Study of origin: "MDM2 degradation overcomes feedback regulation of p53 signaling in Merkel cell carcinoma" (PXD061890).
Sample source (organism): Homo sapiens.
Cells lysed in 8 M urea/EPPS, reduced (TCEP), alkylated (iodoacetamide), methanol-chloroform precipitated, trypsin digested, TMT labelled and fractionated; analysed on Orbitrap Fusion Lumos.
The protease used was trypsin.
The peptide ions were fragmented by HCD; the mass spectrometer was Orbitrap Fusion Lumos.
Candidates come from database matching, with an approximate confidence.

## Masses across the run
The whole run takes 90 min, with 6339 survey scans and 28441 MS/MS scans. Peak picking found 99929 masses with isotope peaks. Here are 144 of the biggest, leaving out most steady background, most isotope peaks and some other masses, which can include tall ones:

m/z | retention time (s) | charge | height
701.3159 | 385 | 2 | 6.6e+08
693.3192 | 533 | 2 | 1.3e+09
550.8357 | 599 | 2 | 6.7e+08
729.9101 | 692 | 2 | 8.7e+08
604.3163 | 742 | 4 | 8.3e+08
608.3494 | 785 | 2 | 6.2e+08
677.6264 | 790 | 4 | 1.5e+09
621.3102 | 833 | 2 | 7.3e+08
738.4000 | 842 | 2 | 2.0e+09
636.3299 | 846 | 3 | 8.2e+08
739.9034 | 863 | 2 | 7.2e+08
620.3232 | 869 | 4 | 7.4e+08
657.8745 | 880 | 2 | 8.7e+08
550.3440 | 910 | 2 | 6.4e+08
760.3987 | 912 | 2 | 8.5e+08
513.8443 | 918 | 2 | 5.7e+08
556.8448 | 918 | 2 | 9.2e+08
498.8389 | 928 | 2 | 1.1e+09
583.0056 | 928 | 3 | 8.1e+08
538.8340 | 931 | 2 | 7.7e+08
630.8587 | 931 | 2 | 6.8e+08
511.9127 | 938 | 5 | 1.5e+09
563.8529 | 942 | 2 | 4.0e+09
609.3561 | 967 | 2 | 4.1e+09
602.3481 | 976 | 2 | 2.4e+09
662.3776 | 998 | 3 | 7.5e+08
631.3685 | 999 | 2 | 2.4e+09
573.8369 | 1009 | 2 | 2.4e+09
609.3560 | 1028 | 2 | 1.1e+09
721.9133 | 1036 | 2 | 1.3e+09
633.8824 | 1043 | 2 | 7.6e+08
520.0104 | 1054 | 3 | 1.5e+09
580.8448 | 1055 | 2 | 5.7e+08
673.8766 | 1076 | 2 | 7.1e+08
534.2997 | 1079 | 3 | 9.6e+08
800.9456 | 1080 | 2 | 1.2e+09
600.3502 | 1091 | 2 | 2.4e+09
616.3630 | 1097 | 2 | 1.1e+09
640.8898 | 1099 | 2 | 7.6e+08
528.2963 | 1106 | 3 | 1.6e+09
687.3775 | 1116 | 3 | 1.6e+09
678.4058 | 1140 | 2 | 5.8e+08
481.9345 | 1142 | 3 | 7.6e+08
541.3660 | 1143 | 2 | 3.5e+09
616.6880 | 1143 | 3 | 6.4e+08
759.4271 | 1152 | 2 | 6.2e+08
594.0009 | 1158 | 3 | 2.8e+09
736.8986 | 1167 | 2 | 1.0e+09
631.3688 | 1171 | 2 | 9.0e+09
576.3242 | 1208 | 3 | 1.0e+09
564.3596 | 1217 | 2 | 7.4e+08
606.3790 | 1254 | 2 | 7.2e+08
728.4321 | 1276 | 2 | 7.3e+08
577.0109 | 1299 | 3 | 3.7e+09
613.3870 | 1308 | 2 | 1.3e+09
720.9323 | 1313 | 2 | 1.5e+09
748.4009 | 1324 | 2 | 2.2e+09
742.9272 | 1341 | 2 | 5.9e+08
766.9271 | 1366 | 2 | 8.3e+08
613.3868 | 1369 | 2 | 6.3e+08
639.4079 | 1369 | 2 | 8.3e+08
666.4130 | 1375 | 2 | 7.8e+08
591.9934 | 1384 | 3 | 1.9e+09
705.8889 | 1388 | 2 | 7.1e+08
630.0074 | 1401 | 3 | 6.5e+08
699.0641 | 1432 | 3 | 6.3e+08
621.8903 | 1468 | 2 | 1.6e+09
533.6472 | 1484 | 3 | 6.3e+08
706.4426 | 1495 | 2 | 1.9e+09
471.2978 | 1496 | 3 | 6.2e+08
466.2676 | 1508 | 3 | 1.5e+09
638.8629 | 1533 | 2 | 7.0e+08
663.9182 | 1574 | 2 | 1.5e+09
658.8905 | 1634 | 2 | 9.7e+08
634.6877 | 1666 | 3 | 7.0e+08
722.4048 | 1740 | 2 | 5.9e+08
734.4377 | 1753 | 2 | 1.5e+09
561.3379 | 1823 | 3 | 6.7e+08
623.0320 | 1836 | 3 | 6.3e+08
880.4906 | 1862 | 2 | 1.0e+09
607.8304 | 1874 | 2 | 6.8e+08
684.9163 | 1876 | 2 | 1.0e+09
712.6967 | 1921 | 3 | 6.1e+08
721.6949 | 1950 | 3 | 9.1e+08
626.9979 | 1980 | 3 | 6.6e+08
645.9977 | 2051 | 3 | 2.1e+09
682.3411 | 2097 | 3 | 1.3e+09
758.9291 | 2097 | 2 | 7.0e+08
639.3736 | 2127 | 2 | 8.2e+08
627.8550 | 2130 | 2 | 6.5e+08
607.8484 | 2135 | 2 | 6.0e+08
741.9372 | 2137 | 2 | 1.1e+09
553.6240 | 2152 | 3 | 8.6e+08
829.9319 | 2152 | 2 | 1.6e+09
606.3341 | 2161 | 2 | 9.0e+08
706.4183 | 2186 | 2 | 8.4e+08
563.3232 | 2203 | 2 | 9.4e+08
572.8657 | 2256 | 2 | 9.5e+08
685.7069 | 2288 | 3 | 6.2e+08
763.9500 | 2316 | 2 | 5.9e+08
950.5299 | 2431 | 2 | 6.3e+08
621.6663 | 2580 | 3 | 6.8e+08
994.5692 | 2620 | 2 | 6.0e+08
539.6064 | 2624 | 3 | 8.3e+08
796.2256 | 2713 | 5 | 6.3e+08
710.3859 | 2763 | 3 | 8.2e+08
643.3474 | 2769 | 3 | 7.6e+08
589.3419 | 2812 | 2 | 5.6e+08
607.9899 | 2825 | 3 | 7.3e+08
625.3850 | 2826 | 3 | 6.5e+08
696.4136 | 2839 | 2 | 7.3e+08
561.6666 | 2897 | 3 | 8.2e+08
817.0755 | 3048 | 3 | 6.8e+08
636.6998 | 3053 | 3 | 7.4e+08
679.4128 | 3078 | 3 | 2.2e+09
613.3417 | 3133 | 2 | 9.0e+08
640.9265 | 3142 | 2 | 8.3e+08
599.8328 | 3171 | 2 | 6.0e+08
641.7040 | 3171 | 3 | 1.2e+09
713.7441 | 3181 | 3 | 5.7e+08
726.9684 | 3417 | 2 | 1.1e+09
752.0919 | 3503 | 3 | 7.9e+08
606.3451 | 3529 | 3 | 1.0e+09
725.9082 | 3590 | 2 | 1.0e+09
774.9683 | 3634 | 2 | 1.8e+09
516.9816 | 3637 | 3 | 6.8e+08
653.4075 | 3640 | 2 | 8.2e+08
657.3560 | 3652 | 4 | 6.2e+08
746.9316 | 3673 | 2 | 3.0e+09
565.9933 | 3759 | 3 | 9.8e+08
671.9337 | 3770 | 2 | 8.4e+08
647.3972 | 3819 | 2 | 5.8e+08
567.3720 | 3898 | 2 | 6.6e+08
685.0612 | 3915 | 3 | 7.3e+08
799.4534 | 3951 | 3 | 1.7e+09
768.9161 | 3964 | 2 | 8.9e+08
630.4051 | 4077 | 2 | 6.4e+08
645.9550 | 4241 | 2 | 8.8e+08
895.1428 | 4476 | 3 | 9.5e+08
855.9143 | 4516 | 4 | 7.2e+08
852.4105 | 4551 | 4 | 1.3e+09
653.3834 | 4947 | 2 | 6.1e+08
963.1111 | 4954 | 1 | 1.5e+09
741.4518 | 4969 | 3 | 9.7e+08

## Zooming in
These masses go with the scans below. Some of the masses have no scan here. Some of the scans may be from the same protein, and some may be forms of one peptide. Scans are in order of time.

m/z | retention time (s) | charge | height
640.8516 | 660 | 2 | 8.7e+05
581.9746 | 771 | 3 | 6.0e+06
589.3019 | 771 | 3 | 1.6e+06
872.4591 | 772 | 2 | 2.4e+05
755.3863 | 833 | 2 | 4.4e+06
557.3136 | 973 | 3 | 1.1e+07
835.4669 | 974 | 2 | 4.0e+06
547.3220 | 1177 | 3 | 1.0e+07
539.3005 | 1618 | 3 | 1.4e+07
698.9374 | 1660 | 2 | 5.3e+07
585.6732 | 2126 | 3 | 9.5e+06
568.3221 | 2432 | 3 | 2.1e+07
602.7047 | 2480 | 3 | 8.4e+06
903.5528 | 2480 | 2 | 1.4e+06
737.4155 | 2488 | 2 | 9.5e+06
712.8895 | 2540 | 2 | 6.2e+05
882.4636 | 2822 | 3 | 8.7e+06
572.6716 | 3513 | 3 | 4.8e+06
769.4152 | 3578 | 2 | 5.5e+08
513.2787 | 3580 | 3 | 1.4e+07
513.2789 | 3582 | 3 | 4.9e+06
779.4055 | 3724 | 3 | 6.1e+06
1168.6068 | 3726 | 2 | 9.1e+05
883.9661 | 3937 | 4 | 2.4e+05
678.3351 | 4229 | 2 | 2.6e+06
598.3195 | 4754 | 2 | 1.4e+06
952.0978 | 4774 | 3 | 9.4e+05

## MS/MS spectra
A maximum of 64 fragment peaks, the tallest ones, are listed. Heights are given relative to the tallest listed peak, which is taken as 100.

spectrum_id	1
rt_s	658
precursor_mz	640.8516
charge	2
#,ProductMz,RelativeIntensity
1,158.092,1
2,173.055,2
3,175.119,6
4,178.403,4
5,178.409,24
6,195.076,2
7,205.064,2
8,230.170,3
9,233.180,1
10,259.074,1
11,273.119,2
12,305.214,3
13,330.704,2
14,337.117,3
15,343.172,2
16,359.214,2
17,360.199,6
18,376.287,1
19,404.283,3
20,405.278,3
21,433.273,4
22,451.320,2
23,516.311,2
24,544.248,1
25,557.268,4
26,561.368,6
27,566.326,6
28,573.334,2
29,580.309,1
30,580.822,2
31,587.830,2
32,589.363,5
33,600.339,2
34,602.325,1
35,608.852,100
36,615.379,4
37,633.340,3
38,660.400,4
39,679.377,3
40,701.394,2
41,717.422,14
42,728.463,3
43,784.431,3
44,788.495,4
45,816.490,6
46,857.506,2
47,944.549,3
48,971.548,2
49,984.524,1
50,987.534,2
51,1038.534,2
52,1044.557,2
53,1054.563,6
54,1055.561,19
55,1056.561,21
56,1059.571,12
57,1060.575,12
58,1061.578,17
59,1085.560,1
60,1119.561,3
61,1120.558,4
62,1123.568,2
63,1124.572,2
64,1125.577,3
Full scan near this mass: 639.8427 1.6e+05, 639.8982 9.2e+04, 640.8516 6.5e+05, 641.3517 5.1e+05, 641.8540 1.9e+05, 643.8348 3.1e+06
Peptide: (+304.21)-QM(+15.99)VIENAR (prob. 0.90)
Peak identities:
y1	175.119
y3	360.199
y5	602.325
y6	701.394
b1	433.273
b2	580.309
b3	679.377
y1-17	158.092
y3-17	343.172
y7-64	784.431
b2-64	516.311
b3-64	615.379
b4-64	728.463
b5-64	857.506
b6-64	971.548
a1	405.278
precursor-64(2+)	608.852
cleaved tag	305.214

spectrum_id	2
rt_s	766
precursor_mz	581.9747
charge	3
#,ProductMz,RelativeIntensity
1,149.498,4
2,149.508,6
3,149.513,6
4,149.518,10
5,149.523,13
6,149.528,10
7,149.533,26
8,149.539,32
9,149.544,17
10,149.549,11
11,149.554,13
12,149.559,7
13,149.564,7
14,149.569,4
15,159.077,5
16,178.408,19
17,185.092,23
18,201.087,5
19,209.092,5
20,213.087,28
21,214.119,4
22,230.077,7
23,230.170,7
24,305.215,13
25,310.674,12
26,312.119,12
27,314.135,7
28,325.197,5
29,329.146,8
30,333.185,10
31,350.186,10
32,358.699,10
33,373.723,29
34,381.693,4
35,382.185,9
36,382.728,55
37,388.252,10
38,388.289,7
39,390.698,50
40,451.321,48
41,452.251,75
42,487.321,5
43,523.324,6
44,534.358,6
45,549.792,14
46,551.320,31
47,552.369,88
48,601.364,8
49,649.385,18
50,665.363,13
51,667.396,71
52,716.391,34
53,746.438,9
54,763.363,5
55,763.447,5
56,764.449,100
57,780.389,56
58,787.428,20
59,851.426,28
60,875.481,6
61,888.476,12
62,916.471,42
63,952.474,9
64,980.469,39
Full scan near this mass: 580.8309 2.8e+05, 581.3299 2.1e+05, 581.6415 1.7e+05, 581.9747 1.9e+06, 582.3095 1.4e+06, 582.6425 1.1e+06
Peptide: (+304.21)-M(+15.99)VNDAEPDTK(+304.21) (prob. 0.99)
Peak identities:
y1	451.321
y2	552.369
y3	667.396
y4	764.449
y4(2+)	382.728
b1	452.251
b2	551.320
b3	665.363
b4	780.389
b5	851.426
b6	980.469
y2-18	534.358
y3-18	649.385
y3-18(2+)	325.197
y4-18	746.438
y4-18(2+)	373.723
y5-18	875.481
b2-64	487.321
b3-64	601.364
b4-64	716.391
b4-17	763.363
b5-64	787.428
b6-64	916.471
a2	523.324
a6	952.474
int(PD-28)	185.092
int(AE)	201.087
int(PD)	213.087
int(VN)	214.119
int(ND)	230.077
int(PDT)	314.135
int(VND)	329.146
cleaved tag	305.215

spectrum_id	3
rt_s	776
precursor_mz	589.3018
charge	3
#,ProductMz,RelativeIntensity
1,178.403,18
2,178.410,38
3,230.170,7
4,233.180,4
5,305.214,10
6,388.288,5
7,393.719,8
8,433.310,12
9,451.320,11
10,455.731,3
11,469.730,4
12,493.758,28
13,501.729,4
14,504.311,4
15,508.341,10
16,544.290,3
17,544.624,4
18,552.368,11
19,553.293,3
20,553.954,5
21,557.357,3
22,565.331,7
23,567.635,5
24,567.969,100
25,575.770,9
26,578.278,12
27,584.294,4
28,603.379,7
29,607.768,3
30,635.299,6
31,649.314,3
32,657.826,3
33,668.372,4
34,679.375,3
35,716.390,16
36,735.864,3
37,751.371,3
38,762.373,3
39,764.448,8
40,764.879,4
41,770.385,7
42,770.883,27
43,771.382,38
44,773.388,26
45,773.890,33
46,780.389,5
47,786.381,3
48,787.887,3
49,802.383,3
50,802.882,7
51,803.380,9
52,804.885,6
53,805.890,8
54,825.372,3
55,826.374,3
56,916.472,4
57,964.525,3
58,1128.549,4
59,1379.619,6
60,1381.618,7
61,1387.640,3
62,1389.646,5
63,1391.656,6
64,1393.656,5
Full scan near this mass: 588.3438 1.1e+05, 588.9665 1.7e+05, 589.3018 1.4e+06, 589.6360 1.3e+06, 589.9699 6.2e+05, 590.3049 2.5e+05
Peptide: (+304.21)-M(+15.99)VNDAEPDTK(+304.21) and a sodium ion in place of a proton (+21.982 Da), position not fixed by the fragments (prob. 0.40)
Peak identities:
y1	451.320
y2	552.368
y4	764.448
y6	964.525
y9(2+)	657.826
y1-18	433.310
y9-17(2+)	649.314
precursor-64(3+)	567.969
cleaved tag	305.214

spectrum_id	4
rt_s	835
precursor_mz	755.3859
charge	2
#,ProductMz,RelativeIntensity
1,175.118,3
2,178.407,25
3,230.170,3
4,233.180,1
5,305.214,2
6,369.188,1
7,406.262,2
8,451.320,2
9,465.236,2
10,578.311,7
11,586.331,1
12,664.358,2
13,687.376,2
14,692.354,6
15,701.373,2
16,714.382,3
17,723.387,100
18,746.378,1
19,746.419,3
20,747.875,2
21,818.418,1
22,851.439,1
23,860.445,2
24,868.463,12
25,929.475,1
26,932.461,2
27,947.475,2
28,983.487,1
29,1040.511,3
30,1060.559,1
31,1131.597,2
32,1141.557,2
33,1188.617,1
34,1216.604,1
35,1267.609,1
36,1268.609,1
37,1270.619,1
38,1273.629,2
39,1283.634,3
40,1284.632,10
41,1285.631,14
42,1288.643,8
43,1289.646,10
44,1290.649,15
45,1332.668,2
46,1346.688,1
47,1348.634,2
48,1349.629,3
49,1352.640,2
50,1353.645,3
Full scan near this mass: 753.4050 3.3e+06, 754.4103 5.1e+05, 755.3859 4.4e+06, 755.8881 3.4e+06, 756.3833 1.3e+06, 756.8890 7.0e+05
Peptide: (+304.21)-TGDNPASLAGM(+15.99)R (prob. 0.90)
Peak identities:
y1	175.118
y8	818.418
y9	932.461
b1	406.262
b3	578.311
b4	692.354
b6	860.445
b7	947.475
b8	1060.559
b9	1131.597
b10	1188.617
y6-64	586.331
y9-64	868.463
y10-64	983.487
y11-64	1040.511
a4	664.358
precursor-64(2+)	723.387
precursor-18(2+)	746.378
cleaved tag	305.214

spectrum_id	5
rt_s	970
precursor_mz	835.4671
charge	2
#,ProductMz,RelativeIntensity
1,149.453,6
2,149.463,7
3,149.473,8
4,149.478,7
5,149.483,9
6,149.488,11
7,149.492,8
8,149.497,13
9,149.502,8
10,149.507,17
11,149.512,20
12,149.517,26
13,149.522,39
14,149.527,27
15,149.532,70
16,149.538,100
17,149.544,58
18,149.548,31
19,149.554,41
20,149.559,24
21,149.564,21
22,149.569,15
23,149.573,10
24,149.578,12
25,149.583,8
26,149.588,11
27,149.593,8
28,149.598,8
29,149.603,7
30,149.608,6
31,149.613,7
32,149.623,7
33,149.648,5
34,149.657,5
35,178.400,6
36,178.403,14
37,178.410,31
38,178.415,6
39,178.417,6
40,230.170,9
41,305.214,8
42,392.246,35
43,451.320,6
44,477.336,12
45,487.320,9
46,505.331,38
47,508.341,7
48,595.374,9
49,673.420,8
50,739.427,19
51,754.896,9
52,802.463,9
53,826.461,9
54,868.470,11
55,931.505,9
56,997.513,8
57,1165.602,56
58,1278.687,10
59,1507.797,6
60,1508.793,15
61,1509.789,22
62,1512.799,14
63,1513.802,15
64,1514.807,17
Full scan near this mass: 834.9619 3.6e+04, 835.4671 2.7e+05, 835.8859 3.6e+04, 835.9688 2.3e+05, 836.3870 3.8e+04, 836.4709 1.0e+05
Peptide: (+304.21)-SLPAEEGSSGK(+304.21) (prob. 0.99)
Peak identities:
y1	451.320
y2	508.341
y3	595.374
y5	739.427
y6	868.470
y7	997.513
y9	1165.602
y10	1278.687
b1	392.246
b2	505.331
b4	673.420
b5	802.463
b6	931.505
b2-18	487.320
a2	477.336
precursor-18(2+)	826.461
cleaved tag	305.214

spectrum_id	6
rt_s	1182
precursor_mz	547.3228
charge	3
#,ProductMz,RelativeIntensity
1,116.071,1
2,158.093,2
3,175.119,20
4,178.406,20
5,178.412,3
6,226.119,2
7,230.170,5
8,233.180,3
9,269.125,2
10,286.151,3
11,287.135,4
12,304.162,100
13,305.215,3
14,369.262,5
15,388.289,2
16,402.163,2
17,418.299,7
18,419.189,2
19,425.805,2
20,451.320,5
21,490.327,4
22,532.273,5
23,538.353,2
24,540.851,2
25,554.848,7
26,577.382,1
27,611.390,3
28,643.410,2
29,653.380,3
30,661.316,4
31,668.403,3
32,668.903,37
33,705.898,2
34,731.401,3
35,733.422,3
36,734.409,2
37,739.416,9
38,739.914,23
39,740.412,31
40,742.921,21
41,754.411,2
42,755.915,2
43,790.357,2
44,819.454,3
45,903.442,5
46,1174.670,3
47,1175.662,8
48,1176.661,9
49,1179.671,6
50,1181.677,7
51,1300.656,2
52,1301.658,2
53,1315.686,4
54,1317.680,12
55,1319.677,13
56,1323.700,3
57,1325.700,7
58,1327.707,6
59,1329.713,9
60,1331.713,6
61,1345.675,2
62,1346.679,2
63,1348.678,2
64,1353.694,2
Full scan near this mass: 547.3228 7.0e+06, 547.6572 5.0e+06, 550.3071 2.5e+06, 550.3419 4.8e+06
Peptide: (+304.21)-K(+304.21)IEELDER (prob. 0.99)
Peak identities:
y1	175.119
y2	304.162
y3	419.189
y4	532.273
y5	661.316
y6	790.357
y7	903.442
b1(2+)	369.262
b2(2+)	425.805
b3(2+)	490.327
b4(2+)	554.848
b5(2+)	611.390
b6(2+)	668.903
b7(2+)	733.422
y1-17	158.093
y2-18	286.151
y2-17	287.135
y3-17	402.163
cleaved tag	305.215

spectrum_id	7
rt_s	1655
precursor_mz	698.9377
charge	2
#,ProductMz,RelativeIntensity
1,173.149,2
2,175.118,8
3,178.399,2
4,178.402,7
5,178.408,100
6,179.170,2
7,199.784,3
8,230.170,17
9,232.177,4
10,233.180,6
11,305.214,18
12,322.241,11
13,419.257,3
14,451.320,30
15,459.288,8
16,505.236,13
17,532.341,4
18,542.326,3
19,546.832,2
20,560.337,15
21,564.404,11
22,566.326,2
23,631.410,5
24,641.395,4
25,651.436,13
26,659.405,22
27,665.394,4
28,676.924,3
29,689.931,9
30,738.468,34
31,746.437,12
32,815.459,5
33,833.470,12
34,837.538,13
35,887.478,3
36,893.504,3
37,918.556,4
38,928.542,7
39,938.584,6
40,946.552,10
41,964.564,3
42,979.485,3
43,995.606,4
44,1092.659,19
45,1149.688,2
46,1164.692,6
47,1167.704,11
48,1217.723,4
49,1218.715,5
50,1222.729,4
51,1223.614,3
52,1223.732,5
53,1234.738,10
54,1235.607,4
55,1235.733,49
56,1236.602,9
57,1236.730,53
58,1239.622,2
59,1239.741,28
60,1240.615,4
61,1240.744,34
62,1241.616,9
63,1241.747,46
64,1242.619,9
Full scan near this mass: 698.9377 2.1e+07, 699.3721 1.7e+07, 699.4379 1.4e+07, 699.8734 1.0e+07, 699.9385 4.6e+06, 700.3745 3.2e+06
Peptide: (+304.21)-PGTVSSLK(+304.21) (prob. 0.99)
Peak identities:
y1	451.320
y2	564.404
y3	651.436
y4	738.468
y5	837.538
y6	938.584
y7	995.606
b2	459.288
b3	560.337
b4	659.405
b5	746.437
b6	833.470
b7	946.552
b3-18	542.326
b4-18	641.395
b6-18	815.459
b7-18	928.542
a3	532.341
a4	631.410
a7	918.556
precursor-18(2+)	689.931
cleaved tag	305.214

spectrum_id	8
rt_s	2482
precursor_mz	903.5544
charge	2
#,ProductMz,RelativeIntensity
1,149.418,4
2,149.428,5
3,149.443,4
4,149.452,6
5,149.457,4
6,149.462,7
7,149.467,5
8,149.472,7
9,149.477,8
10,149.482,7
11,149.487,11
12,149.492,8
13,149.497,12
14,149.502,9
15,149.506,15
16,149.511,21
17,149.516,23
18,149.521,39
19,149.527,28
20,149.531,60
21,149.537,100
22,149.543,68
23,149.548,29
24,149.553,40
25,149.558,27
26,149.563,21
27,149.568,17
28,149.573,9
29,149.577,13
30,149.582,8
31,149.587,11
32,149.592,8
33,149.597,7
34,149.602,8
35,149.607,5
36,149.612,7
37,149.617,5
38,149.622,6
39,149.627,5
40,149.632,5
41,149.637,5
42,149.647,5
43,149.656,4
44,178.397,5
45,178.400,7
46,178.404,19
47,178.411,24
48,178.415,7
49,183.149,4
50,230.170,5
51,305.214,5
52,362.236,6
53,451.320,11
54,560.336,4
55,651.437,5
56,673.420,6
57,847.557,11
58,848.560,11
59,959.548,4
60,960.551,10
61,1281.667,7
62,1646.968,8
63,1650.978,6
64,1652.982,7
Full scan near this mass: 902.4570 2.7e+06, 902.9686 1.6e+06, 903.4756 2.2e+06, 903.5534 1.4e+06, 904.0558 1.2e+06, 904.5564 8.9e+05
Peptide: (+304.21)-GPTLGASAPVTVK(+304.21) (prob. 0.90)
Peak identities:
y1	451.320
y3	651.437
y5	847.557
b1	362.236
b3	560.336
b4	673.420
b8	959.548
cleaved tag	305.214
y5 M+1	848.560

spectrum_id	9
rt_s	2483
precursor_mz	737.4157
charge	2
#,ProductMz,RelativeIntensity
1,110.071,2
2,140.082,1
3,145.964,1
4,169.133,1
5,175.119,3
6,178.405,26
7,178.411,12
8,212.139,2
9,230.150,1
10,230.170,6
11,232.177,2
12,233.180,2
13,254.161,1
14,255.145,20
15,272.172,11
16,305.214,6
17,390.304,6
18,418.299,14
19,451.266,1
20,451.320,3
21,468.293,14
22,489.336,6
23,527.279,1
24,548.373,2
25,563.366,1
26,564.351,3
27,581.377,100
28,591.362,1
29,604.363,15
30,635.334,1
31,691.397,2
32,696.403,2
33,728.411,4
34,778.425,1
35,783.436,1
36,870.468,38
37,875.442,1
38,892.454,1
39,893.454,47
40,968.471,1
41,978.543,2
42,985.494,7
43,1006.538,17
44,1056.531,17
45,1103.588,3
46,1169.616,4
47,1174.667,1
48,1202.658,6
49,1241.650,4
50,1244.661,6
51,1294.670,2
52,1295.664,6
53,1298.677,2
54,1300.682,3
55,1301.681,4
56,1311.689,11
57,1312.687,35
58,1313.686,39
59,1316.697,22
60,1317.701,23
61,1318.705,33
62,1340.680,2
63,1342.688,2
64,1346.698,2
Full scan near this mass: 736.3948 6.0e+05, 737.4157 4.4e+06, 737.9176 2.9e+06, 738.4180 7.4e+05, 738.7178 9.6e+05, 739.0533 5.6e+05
Peptide: (+304.21)-LADSSDLPVPR (prob. 0.99)
Peak identities:
y1	175.119
y2	272.172
y4	468.293
y5	581.377
y6	696.403
y7	783.436
y8	870.468
y9	985.494
y10	1056.531
b1	418.299
b2	489.336
b3	604.363
b4	691.397
b5	778.425
b6	893.454
b7	1006.538
b8	1103.588
b9	1202.658
y2-18	254.161
y2-17	255.145
y4-17	451.266
y5-17	564.351
y9-17	968.471
b6-18	875.442
a1	390.304
a7	978.543
a9	1174.667
precursor-18(2+)	728.411
cleaved tag	305.214

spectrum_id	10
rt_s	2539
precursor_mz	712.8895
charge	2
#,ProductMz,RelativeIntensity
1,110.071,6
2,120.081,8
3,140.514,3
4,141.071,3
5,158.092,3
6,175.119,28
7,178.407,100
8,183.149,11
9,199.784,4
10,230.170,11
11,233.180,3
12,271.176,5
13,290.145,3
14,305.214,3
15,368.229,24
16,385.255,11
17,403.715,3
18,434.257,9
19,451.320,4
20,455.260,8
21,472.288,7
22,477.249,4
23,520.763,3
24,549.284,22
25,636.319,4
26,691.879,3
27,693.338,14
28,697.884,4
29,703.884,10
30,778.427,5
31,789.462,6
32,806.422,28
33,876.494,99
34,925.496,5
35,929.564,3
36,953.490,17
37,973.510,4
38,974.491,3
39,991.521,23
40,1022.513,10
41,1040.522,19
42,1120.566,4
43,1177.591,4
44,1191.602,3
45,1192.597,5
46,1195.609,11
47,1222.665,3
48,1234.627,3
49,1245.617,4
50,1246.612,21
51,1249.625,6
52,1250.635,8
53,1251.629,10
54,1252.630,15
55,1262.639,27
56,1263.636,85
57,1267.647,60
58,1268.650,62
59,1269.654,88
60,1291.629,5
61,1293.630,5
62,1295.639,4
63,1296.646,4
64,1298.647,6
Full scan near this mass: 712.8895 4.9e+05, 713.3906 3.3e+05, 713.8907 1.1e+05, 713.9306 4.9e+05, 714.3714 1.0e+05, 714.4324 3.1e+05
Peptide: (+304.21)-EDSGLFSPIR (prob. 0.99)
Peak identities:
y1	175.119
y3	385.255
y4	472.288
y7	789.462
y8	876.494
y9	991.521
b1	434.257
b2	549.284
b3	636.319
b4	693.338
b5	806.422
b6	953.490
b7	1040.522
y1-17	158.092
y2-17	271.176
y3-17	368.229
y4-17	455.260
y9-18	973.510
y9-17	974.491
b7-18	1022.513
a5	778.427
a6	925.496
precursor-18(2+)	703.884
imm(F)	120.081
cleaved tag	305.214

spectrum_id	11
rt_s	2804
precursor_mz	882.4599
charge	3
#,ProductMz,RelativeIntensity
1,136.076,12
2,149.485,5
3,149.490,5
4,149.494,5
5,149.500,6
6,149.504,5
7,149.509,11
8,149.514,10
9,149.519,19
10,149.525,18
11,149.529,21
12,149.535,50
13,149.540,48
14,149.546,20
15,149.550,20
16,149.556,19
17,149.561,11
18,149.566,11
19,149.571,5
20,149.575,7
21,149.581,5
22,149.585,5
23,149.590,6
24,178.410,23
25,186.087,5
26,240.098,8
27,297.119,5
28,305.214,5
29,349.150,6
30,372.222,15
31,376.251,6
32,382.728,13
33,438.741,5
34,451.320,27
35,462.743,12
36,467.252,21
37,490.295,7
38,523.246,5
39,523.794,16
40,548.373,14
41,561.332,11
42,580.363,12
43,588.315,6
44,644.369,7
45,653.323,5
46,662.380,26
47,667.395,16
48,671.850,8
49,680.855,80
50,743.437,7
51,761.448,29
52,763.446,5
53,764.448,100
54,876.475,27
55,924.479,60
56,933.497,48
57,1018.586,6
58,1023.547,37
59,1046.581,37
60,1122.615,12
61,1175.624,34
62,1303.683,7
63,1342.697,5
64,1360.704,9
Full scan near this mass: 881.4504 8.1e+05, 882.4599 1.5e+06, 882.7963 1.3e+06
Peptide: (+304.21)-ANATVDGLEQGYVVC(+57.02)PSEK(+304.21) (prob. 0.99)
Peak identities:
y1	451.320
y2	580.363
y3	667.395
y4	764.448
y4(2+)	382.728
y5	924.479
y5(2+)	462.743
y6	1023.547
y7	1122.615
y9	1342.697
y9(2+)	671.850
b1	376.251
b2	490.295
b3	561.332
b4	662.380
b5	761.448
b6	876.475
b7	933.497
b8	1046.581
b9	1175.624
b10	1303.683
b11	1360.704
b4-18	644.369
b5-18	743.437
a8	1018.586
int(NA)	186.087
int(QGY)	349.150
imm(Y)	136.076
cleaved tag	305.214

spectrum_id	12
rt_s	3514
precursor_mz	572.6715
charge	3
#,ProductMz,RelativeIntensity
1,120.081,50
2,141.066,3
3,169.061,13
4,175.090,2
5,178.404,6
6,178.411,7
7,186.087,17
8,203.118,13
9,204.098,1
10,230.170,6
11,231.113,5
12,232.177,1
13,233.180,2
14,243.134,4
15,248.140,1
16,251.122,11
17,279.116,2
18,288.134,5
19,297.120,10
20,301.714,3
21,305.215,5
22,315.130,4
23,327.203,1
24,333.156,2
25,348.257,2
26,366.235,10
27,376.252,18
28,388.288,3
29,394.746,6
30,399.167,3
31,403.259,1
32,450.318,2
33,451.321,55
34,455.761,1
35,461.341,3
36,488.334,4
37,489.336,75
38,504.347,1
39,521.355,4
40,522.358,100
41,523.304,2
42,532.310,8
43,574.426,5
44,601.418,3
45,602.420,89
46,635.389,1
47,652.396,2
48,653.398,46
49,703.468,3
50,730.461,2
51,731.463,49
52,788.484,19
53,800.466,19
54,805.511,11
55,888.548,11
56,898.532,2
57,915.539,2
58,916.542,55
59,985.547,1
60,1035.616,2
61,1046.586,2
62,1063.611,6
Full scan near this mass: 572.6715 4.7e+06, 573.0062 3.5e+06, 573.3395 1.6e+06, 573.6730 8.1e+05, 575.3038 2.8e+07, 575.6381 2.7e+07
Peptide: (+304.21)-ALIEGQFMAK(+304.21) (prob. 0.99)
Peak identities:
y1	451.321
y2	522.358
y3	653.398
y3(2+)	327.203
y4	800.466
y6	985.547
b1	376.252
b2	489.336
b3	602.420
b4	731.463
b5	788.484
b6	916.542
b7	1063.611
y2-18	504.347
y3-18	635.389
b6-18	898.532
b7-17	1046.586
a1	348.257
a2	461.341
a3	574.426
a4	703.468
a6	888.548
a7	1035.616
int(GQ)	186.087
int(IE)	243.134
int(FM-28)	251.122
int(FM)	279.116
int(EGQ-18)	297.120
int(EGQ)	315.130
int(GQF)	333.156
imm(F)	120.081
cleaved tag	305.215

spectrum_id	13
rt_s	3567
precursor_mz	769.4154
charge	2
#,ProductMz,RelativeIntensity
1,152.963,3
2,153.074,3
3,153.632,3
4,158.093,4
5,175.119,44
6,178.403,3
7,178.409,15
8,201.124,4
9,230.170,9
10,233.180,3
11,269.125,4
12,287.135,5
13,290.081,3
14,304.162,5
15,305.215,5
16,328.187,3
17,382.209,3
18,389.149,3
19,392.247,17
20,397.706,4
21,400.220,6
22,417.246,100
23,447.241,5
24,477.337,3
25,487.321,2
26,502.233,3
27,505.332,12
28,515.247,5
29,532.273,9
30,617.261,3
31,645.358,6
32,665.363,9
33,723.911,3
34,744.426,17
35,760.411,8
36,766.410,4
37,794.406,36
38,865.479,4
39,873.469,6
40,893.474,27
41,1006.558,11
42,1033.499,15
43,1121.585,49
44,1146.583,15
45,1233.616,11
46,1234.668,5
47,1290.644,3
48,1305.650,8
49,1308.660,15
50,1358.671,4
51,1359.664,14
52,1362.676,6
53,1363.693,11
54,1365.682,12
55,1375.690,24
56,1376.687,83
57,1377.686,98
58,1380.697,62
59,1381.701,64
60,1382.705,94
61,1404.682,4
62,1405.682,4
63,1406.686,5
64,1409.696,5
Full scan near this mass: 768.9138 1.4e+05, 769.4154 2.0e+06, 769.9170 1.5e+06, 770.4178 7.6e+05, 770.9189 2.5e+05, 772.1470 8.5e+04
Peptide: (+304.21)-SIC(+57.02)EVLDLER (prob. 0.99)
Peak identities:
y1	175.119
y2	304.162
y3	417.246
y4	532.273
y5	645.358
y6	744.426
y7	873.469
y8	1033.499
y9	1146.583
b1	392.247
b2	505.332
b3	665.363
b4	794.406
b5	893.474
b6	1006.558
b7	1121.585
b8	1234.668
y1-17	158.093
y2-17	287.135
y3-17	400.220
y4-17	515.247
b2-18	487.321
a2	477.337
a4	766.410
a5	865.479
precursor-18(2+)	760.411
int(C(+57.02)E)	290.081
int(VLD)	328.187
int(C(+57.02)EV)	389.149
int(IC(+57.02)EV)	502.233
cleaved tag	305.215

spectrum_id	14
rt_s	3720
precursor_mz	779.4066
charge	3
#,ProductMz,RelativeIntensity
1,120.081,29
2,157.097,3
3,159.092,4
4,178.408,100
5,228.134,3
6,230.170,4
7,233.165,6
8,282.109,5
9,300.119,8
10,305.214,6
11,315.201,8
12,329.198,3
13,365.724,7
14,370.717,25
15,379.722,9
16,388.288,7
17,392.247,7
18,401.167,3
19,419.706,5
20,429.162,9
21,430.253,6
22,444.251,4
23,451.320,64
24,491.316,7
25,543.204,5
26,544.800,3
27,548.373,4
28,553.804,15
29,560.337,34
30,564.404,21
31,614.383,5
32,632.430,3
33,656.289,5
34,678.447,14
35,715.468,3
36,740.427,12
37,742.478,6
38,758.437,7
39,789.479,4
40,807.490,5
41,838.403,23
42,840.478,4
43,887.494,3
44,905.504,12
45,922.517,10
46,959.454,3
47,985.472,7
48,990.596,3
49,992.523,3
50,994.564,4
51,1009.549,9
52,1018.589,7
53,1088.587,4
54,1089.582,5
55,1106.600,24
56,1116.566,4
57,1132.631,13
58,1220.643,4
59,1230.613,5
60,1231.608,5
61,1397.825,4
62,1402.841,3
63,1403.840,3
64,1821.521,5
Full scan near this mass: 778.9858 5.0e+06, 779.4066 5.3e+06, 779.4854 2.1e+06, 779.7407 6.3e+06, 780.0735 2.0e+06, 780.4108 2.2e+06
Peptide: (+304.21)-SVS(+79.97)PTFLNPSDENLK(+304.21) (prob. 0.99)
Peak identities:
y1	451.320
y2	564.404
y3	678.447
y4	807.490
y5	922.517
y6	1009.549
y7	1106.600
y7(2+)	553.804
y8	1220.643
b1	392.247
b2	491.316
b7	1116.566
b8	1230.613
y4-18	789.479
y6-17	992.523
y7-18	1088.587
y7-17	1089.582
y7-18(2+)	544.800
b3-98	560.337
b5-98	758.437
b5-18	838.403
b6-98	905.504
b6-18	985.472
b7-98	1018.589
b8-98	1132.631
int(LN)	228.134
int(PSD-18)	282.109
int(PSD)	300.119
int(PSDE)	429.162
int(PSDEN)	543.204
int(PSDENL)	656.289
imm(F)	120.081
cleaved tag	305.214
b8 M+1	1231.608

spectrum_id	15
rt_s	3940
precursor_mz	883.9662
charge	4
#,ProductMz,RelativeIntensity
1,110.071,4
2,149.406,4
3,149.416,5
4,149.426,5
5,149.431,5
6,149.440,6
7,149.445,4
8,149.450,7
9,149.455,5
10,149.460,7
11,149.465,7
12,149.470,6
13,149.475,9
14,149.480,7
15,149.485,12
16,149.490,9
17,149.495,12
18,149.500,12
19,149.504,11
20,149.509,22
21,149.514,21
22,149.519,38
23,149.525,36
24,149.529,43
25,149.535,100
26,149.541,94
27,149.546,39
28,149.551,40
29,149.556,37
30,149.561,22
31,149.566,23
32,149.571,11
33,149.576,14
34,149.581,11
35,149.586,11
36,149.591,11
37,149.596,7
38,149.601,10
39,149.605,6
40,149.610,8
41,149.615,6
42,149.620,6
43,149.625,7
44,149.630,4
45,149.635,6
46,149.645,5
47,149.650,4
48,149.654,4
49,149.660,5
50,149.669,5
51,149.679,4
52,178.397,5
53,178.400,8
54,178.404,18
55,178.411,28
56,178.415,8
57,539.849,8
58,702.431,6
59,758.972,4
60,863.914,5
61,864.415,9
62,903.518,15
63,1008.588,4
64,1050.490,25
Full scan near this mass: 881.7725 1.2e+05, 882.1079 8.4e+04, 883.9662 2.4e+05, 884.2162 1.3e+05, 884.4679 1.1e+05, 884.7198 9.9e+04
Peptide: (+304.21)-NINK(+304.21)PLDISSDPLNQSHPSGMLC(+57.02)VMR at M+1 (prob. 0.60)
Peak identities:
y9	1050.490
y15(2+)	863.914
b4(2+)	539.849
b7(2+)	702.431
b8(2+)	758.972
b11(2+)	903.518
b13(2+)	1008.588
imm(H)	110.071
y15(2+) M+1	864.415

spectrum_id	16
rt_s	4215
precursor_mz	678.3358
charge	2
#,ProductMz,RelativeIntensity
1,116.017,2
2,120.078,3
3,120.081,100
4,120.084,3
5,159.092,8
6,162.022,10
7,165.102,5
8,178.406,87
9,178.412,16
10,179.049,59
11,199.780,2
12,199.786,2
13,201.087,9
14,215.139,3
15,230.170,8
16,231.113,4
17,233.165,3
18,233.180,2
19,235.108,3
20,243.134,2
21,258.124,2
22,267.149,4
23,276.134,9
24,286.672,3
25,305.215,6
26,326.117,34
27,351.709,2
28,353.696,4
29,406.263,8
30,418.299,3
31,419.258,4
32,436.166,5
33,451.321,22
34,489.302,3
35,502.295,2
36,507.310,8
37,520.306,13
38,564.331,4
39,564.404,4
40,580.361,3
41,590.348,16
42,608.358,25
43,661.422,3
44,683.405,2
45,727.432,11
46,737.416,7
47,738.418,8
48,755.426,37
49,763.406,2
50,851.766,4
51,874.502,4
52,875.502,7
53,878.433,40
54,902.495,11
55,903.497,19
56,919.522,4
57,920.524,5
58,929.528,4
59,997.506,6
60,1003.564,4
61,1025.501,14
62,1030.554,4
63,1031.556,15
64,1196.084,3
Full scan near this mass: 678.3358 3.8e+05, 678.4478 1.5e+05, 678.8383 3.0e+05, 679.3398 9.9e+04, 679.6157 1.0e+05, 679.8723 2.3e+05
Peptide: (+304.21)-TTTFFQFC(+57.02) (prob. 0.99)
Peak identities:
y1	179.049
y2	326.117
b1	406.263
b2	507.310
b3	608.358
b4	755.426
b5	902.495
b6	1030.554
y3-18	436.166
b2-18	489.302
b3-18	590.348
b4-18	737.416
a3	580.361
a4	727.432
a5	874.502
int(FQ)	276.134
imm(F)	120.081
cleaved tag	305.215

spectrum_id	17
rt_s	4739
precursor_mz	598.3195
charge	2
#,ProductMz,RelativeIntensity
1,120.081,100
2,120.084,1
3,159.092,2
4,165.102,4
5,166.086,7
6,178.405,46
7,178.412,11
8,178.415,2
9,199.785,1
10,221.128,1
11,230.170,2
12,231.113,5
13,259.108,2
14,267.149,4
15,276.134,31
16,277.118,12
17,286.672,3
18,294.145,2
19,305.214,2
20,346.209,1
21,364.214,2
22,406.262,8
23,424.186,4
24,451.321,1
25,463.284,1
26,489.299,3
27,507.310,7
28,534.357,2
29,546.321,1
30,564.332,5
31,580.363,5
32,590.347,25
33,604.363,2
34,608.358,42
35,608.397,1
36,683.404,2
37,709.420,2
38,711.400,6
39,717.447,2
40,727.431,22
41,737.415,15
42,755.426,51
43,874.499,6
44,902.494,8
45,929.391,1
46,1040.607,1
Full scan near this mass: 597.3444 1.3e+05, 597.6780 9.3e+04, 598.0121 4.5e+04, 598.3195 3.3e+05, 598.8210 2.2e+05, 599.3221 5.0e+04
Against scan 16, the neutral mass is about 160.03 Da lighter. Shared peaks include scan 16's b1, b2, b3, b4 and b5. Shifted by that mass: that scan's y2 to 166.086 (y1 here).
Peptide: (+304.21)-TTTFFQF (prob. 0.99)
Peak identities:
y1	166.086
y2	294.145
b1	406.262
b2	507.310
b3	608.358
b4	755.426
b5	902.494
y2-18	276.134
y2-17	277.118
y3-17	424.186
b2-18	489.299
b3-18	590.347
b4-18	737.415
a3	580.363
a4	727.431
a5	874.499
imm(F)	120.081
cleaved tag	305.214

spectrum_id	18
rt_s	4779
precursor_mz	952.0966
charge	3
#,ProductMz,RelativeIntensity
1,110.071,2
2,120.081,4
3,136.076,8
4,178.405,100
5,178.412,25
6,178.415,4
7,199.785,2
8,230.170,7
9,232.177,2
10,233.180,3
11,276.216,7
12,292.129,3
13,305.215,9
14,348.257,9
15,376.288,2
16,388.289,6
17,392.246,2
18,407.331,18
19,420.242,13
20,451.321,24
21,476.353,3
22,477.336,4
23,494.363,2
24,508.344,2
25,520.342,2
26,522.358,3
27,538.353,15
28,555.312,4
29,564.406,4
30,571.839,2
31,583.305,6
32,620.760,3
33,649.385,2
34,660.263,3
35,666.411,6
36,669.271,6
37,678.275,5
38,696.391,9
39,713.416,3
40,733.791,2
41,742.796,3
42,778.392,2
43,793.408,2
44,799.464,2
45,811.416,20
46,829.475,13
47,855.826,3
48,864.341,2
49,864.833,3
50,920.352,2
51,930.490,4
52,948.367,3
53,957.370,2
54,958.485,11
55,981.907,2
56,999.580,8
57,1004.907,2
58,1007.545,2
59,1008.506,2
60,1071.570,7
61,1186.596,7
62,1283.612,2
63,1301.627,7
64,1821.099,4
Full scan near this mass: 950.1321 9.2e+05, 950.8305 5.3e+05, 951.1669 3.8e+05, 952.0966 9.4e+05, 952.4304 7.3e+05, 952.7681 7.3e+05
Peptide: none found

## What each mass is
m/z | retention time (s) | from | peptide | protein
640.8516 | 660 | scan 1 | (+304.21)-QM(+15.99)VIENAR | NPAT
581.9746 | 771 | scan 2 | (+304.21)-M(+15.99)VNDAEPDTK(+304.21) | DDX18
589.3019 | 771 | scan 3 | (+304.21)-M(+15.99)VNDAEPDTK(+304.21) with a sodium ion in place of a proton (+21.982 Da); the site is not settled (only a guess) | DDX18, if the peptide is right
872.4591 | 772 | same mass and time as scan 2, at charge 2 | (+304.21)-M(+15.99)VNDAEPDTK(+304.21) | DDX18
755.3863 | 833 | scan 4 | (+304.21)-TGDNPASLAGM(+15.99)R | XYLB
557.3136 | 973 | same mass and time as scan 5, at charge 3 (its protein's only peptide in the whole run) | (+304.21)-SLPAEEGSSGK(+304.21) | GPATCH8 (rests on one peptide)
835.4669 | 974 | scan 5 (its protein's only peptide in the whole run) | (+304.21)-SLPAEEGSSGK(+304.21) | GPATCH8 (rests on one peptide)
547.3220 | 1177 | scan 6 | (+304.21)-K(+304.21)IEELDER | NPAT
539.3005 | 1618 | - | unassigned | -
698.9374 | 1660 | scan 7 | (+304.21)-PGTVSSLK(+304.21) | DEK
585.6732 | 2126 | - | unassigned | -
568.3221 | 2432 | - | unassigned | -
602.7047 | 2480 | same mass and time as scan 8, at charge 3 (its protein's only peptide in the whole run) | (+304.21)-GPTLGASAPVTVK(+304.21) | MSL2 (rests on one peptide)
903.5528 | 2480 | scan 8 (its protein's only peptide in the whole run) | (+304.21)-GPTLGASAPVTVK(+304.21) | MSL2 (rests on one peptide)
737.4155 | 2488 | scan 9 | (+304.21)-LADSSDLPVPR | NPAT
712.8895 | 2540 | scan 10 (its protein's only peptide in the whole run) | (+304.21)-EDSGLFSPIR | AKAP11 (rests on one peptide)
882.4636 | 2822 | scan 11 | (+304.21)-ANATVDGLEQGYVVC(+57.02)PSEK(+304.21) | DDX18
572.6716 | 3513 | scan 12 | (+304.21)-ALIEGQFMAK(+304.21) | XYLB
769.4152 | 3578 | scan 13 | (+304.21)-SIC(+57.02)EVLDLER | DEK
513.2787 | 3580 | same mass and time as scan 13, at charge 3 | (+304.21)-SIC(+57.02)EVLDLER | DEK
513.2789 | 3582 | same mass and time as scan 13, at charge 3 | (+304.21)-SIC(+57.02)EVLDLER | DEK
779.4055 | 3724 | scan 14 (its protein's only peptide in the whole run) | (+304.21)-SVS(+79.97)PTFLNPSDENLK(+304.21) | AKAP11 (rests on one peptide)
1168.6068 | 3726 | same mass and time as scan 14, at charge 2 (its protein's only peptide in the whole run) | (+304.21)-SVS(+79.97)PTFLNPSDENLK(+304.21) | AKAP11 (rests on one peptide)
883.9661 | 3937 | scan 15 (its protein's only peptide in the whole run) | (+304.21)-NINK(+304.21)PLDISSDPLNQSHPSGMLC(+57.02)VMR at M+1 (uncertain) | AKAP11, if the peptide is right (rests on one peptide)
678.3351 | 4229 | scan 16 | (+304.21)-TTTFFQFC(+57.02) | DDX18
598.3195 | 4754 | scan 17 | (+304.21)-TTTFFQF | DDX18
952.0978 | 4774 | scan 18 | unassigned | -

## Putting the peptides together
- Scans 1, 6 and 9: 3 peptides of Protein NPAT (NPAT, Q14207). These scans cover residues 243-250, 1259-1269 and 1371-1378 of its 1427 residues.
- Scans 2, 11, 16 and 17: 4 peptides of ATP-dependent RNA helicase DDX18 (DDX18, Q9NVP1). These scans cover residues 117-126, 393-411 and 465-472 of its 670 residues. Scan 3 may belong here too.
- Scans 4 and 12: 2 peptides of Xylulose kinase (XYLB, O75191). These scans cover residues 278-289 and 410-419 of its 536 residues.
- Scans 7 and 13: 2 peptides of Protein DEK (DEK, P35659). These scans cover residues 117-124 and 159-168 of its 375 residues.
- Scans 10 and 14: 2 peptides of A-kinase anchor protein 11 (AKAP11, Q9UKA4). These scans cover residues 442-451 and 1240-1254 of its 1901 residues. Scan 15 may belong here too.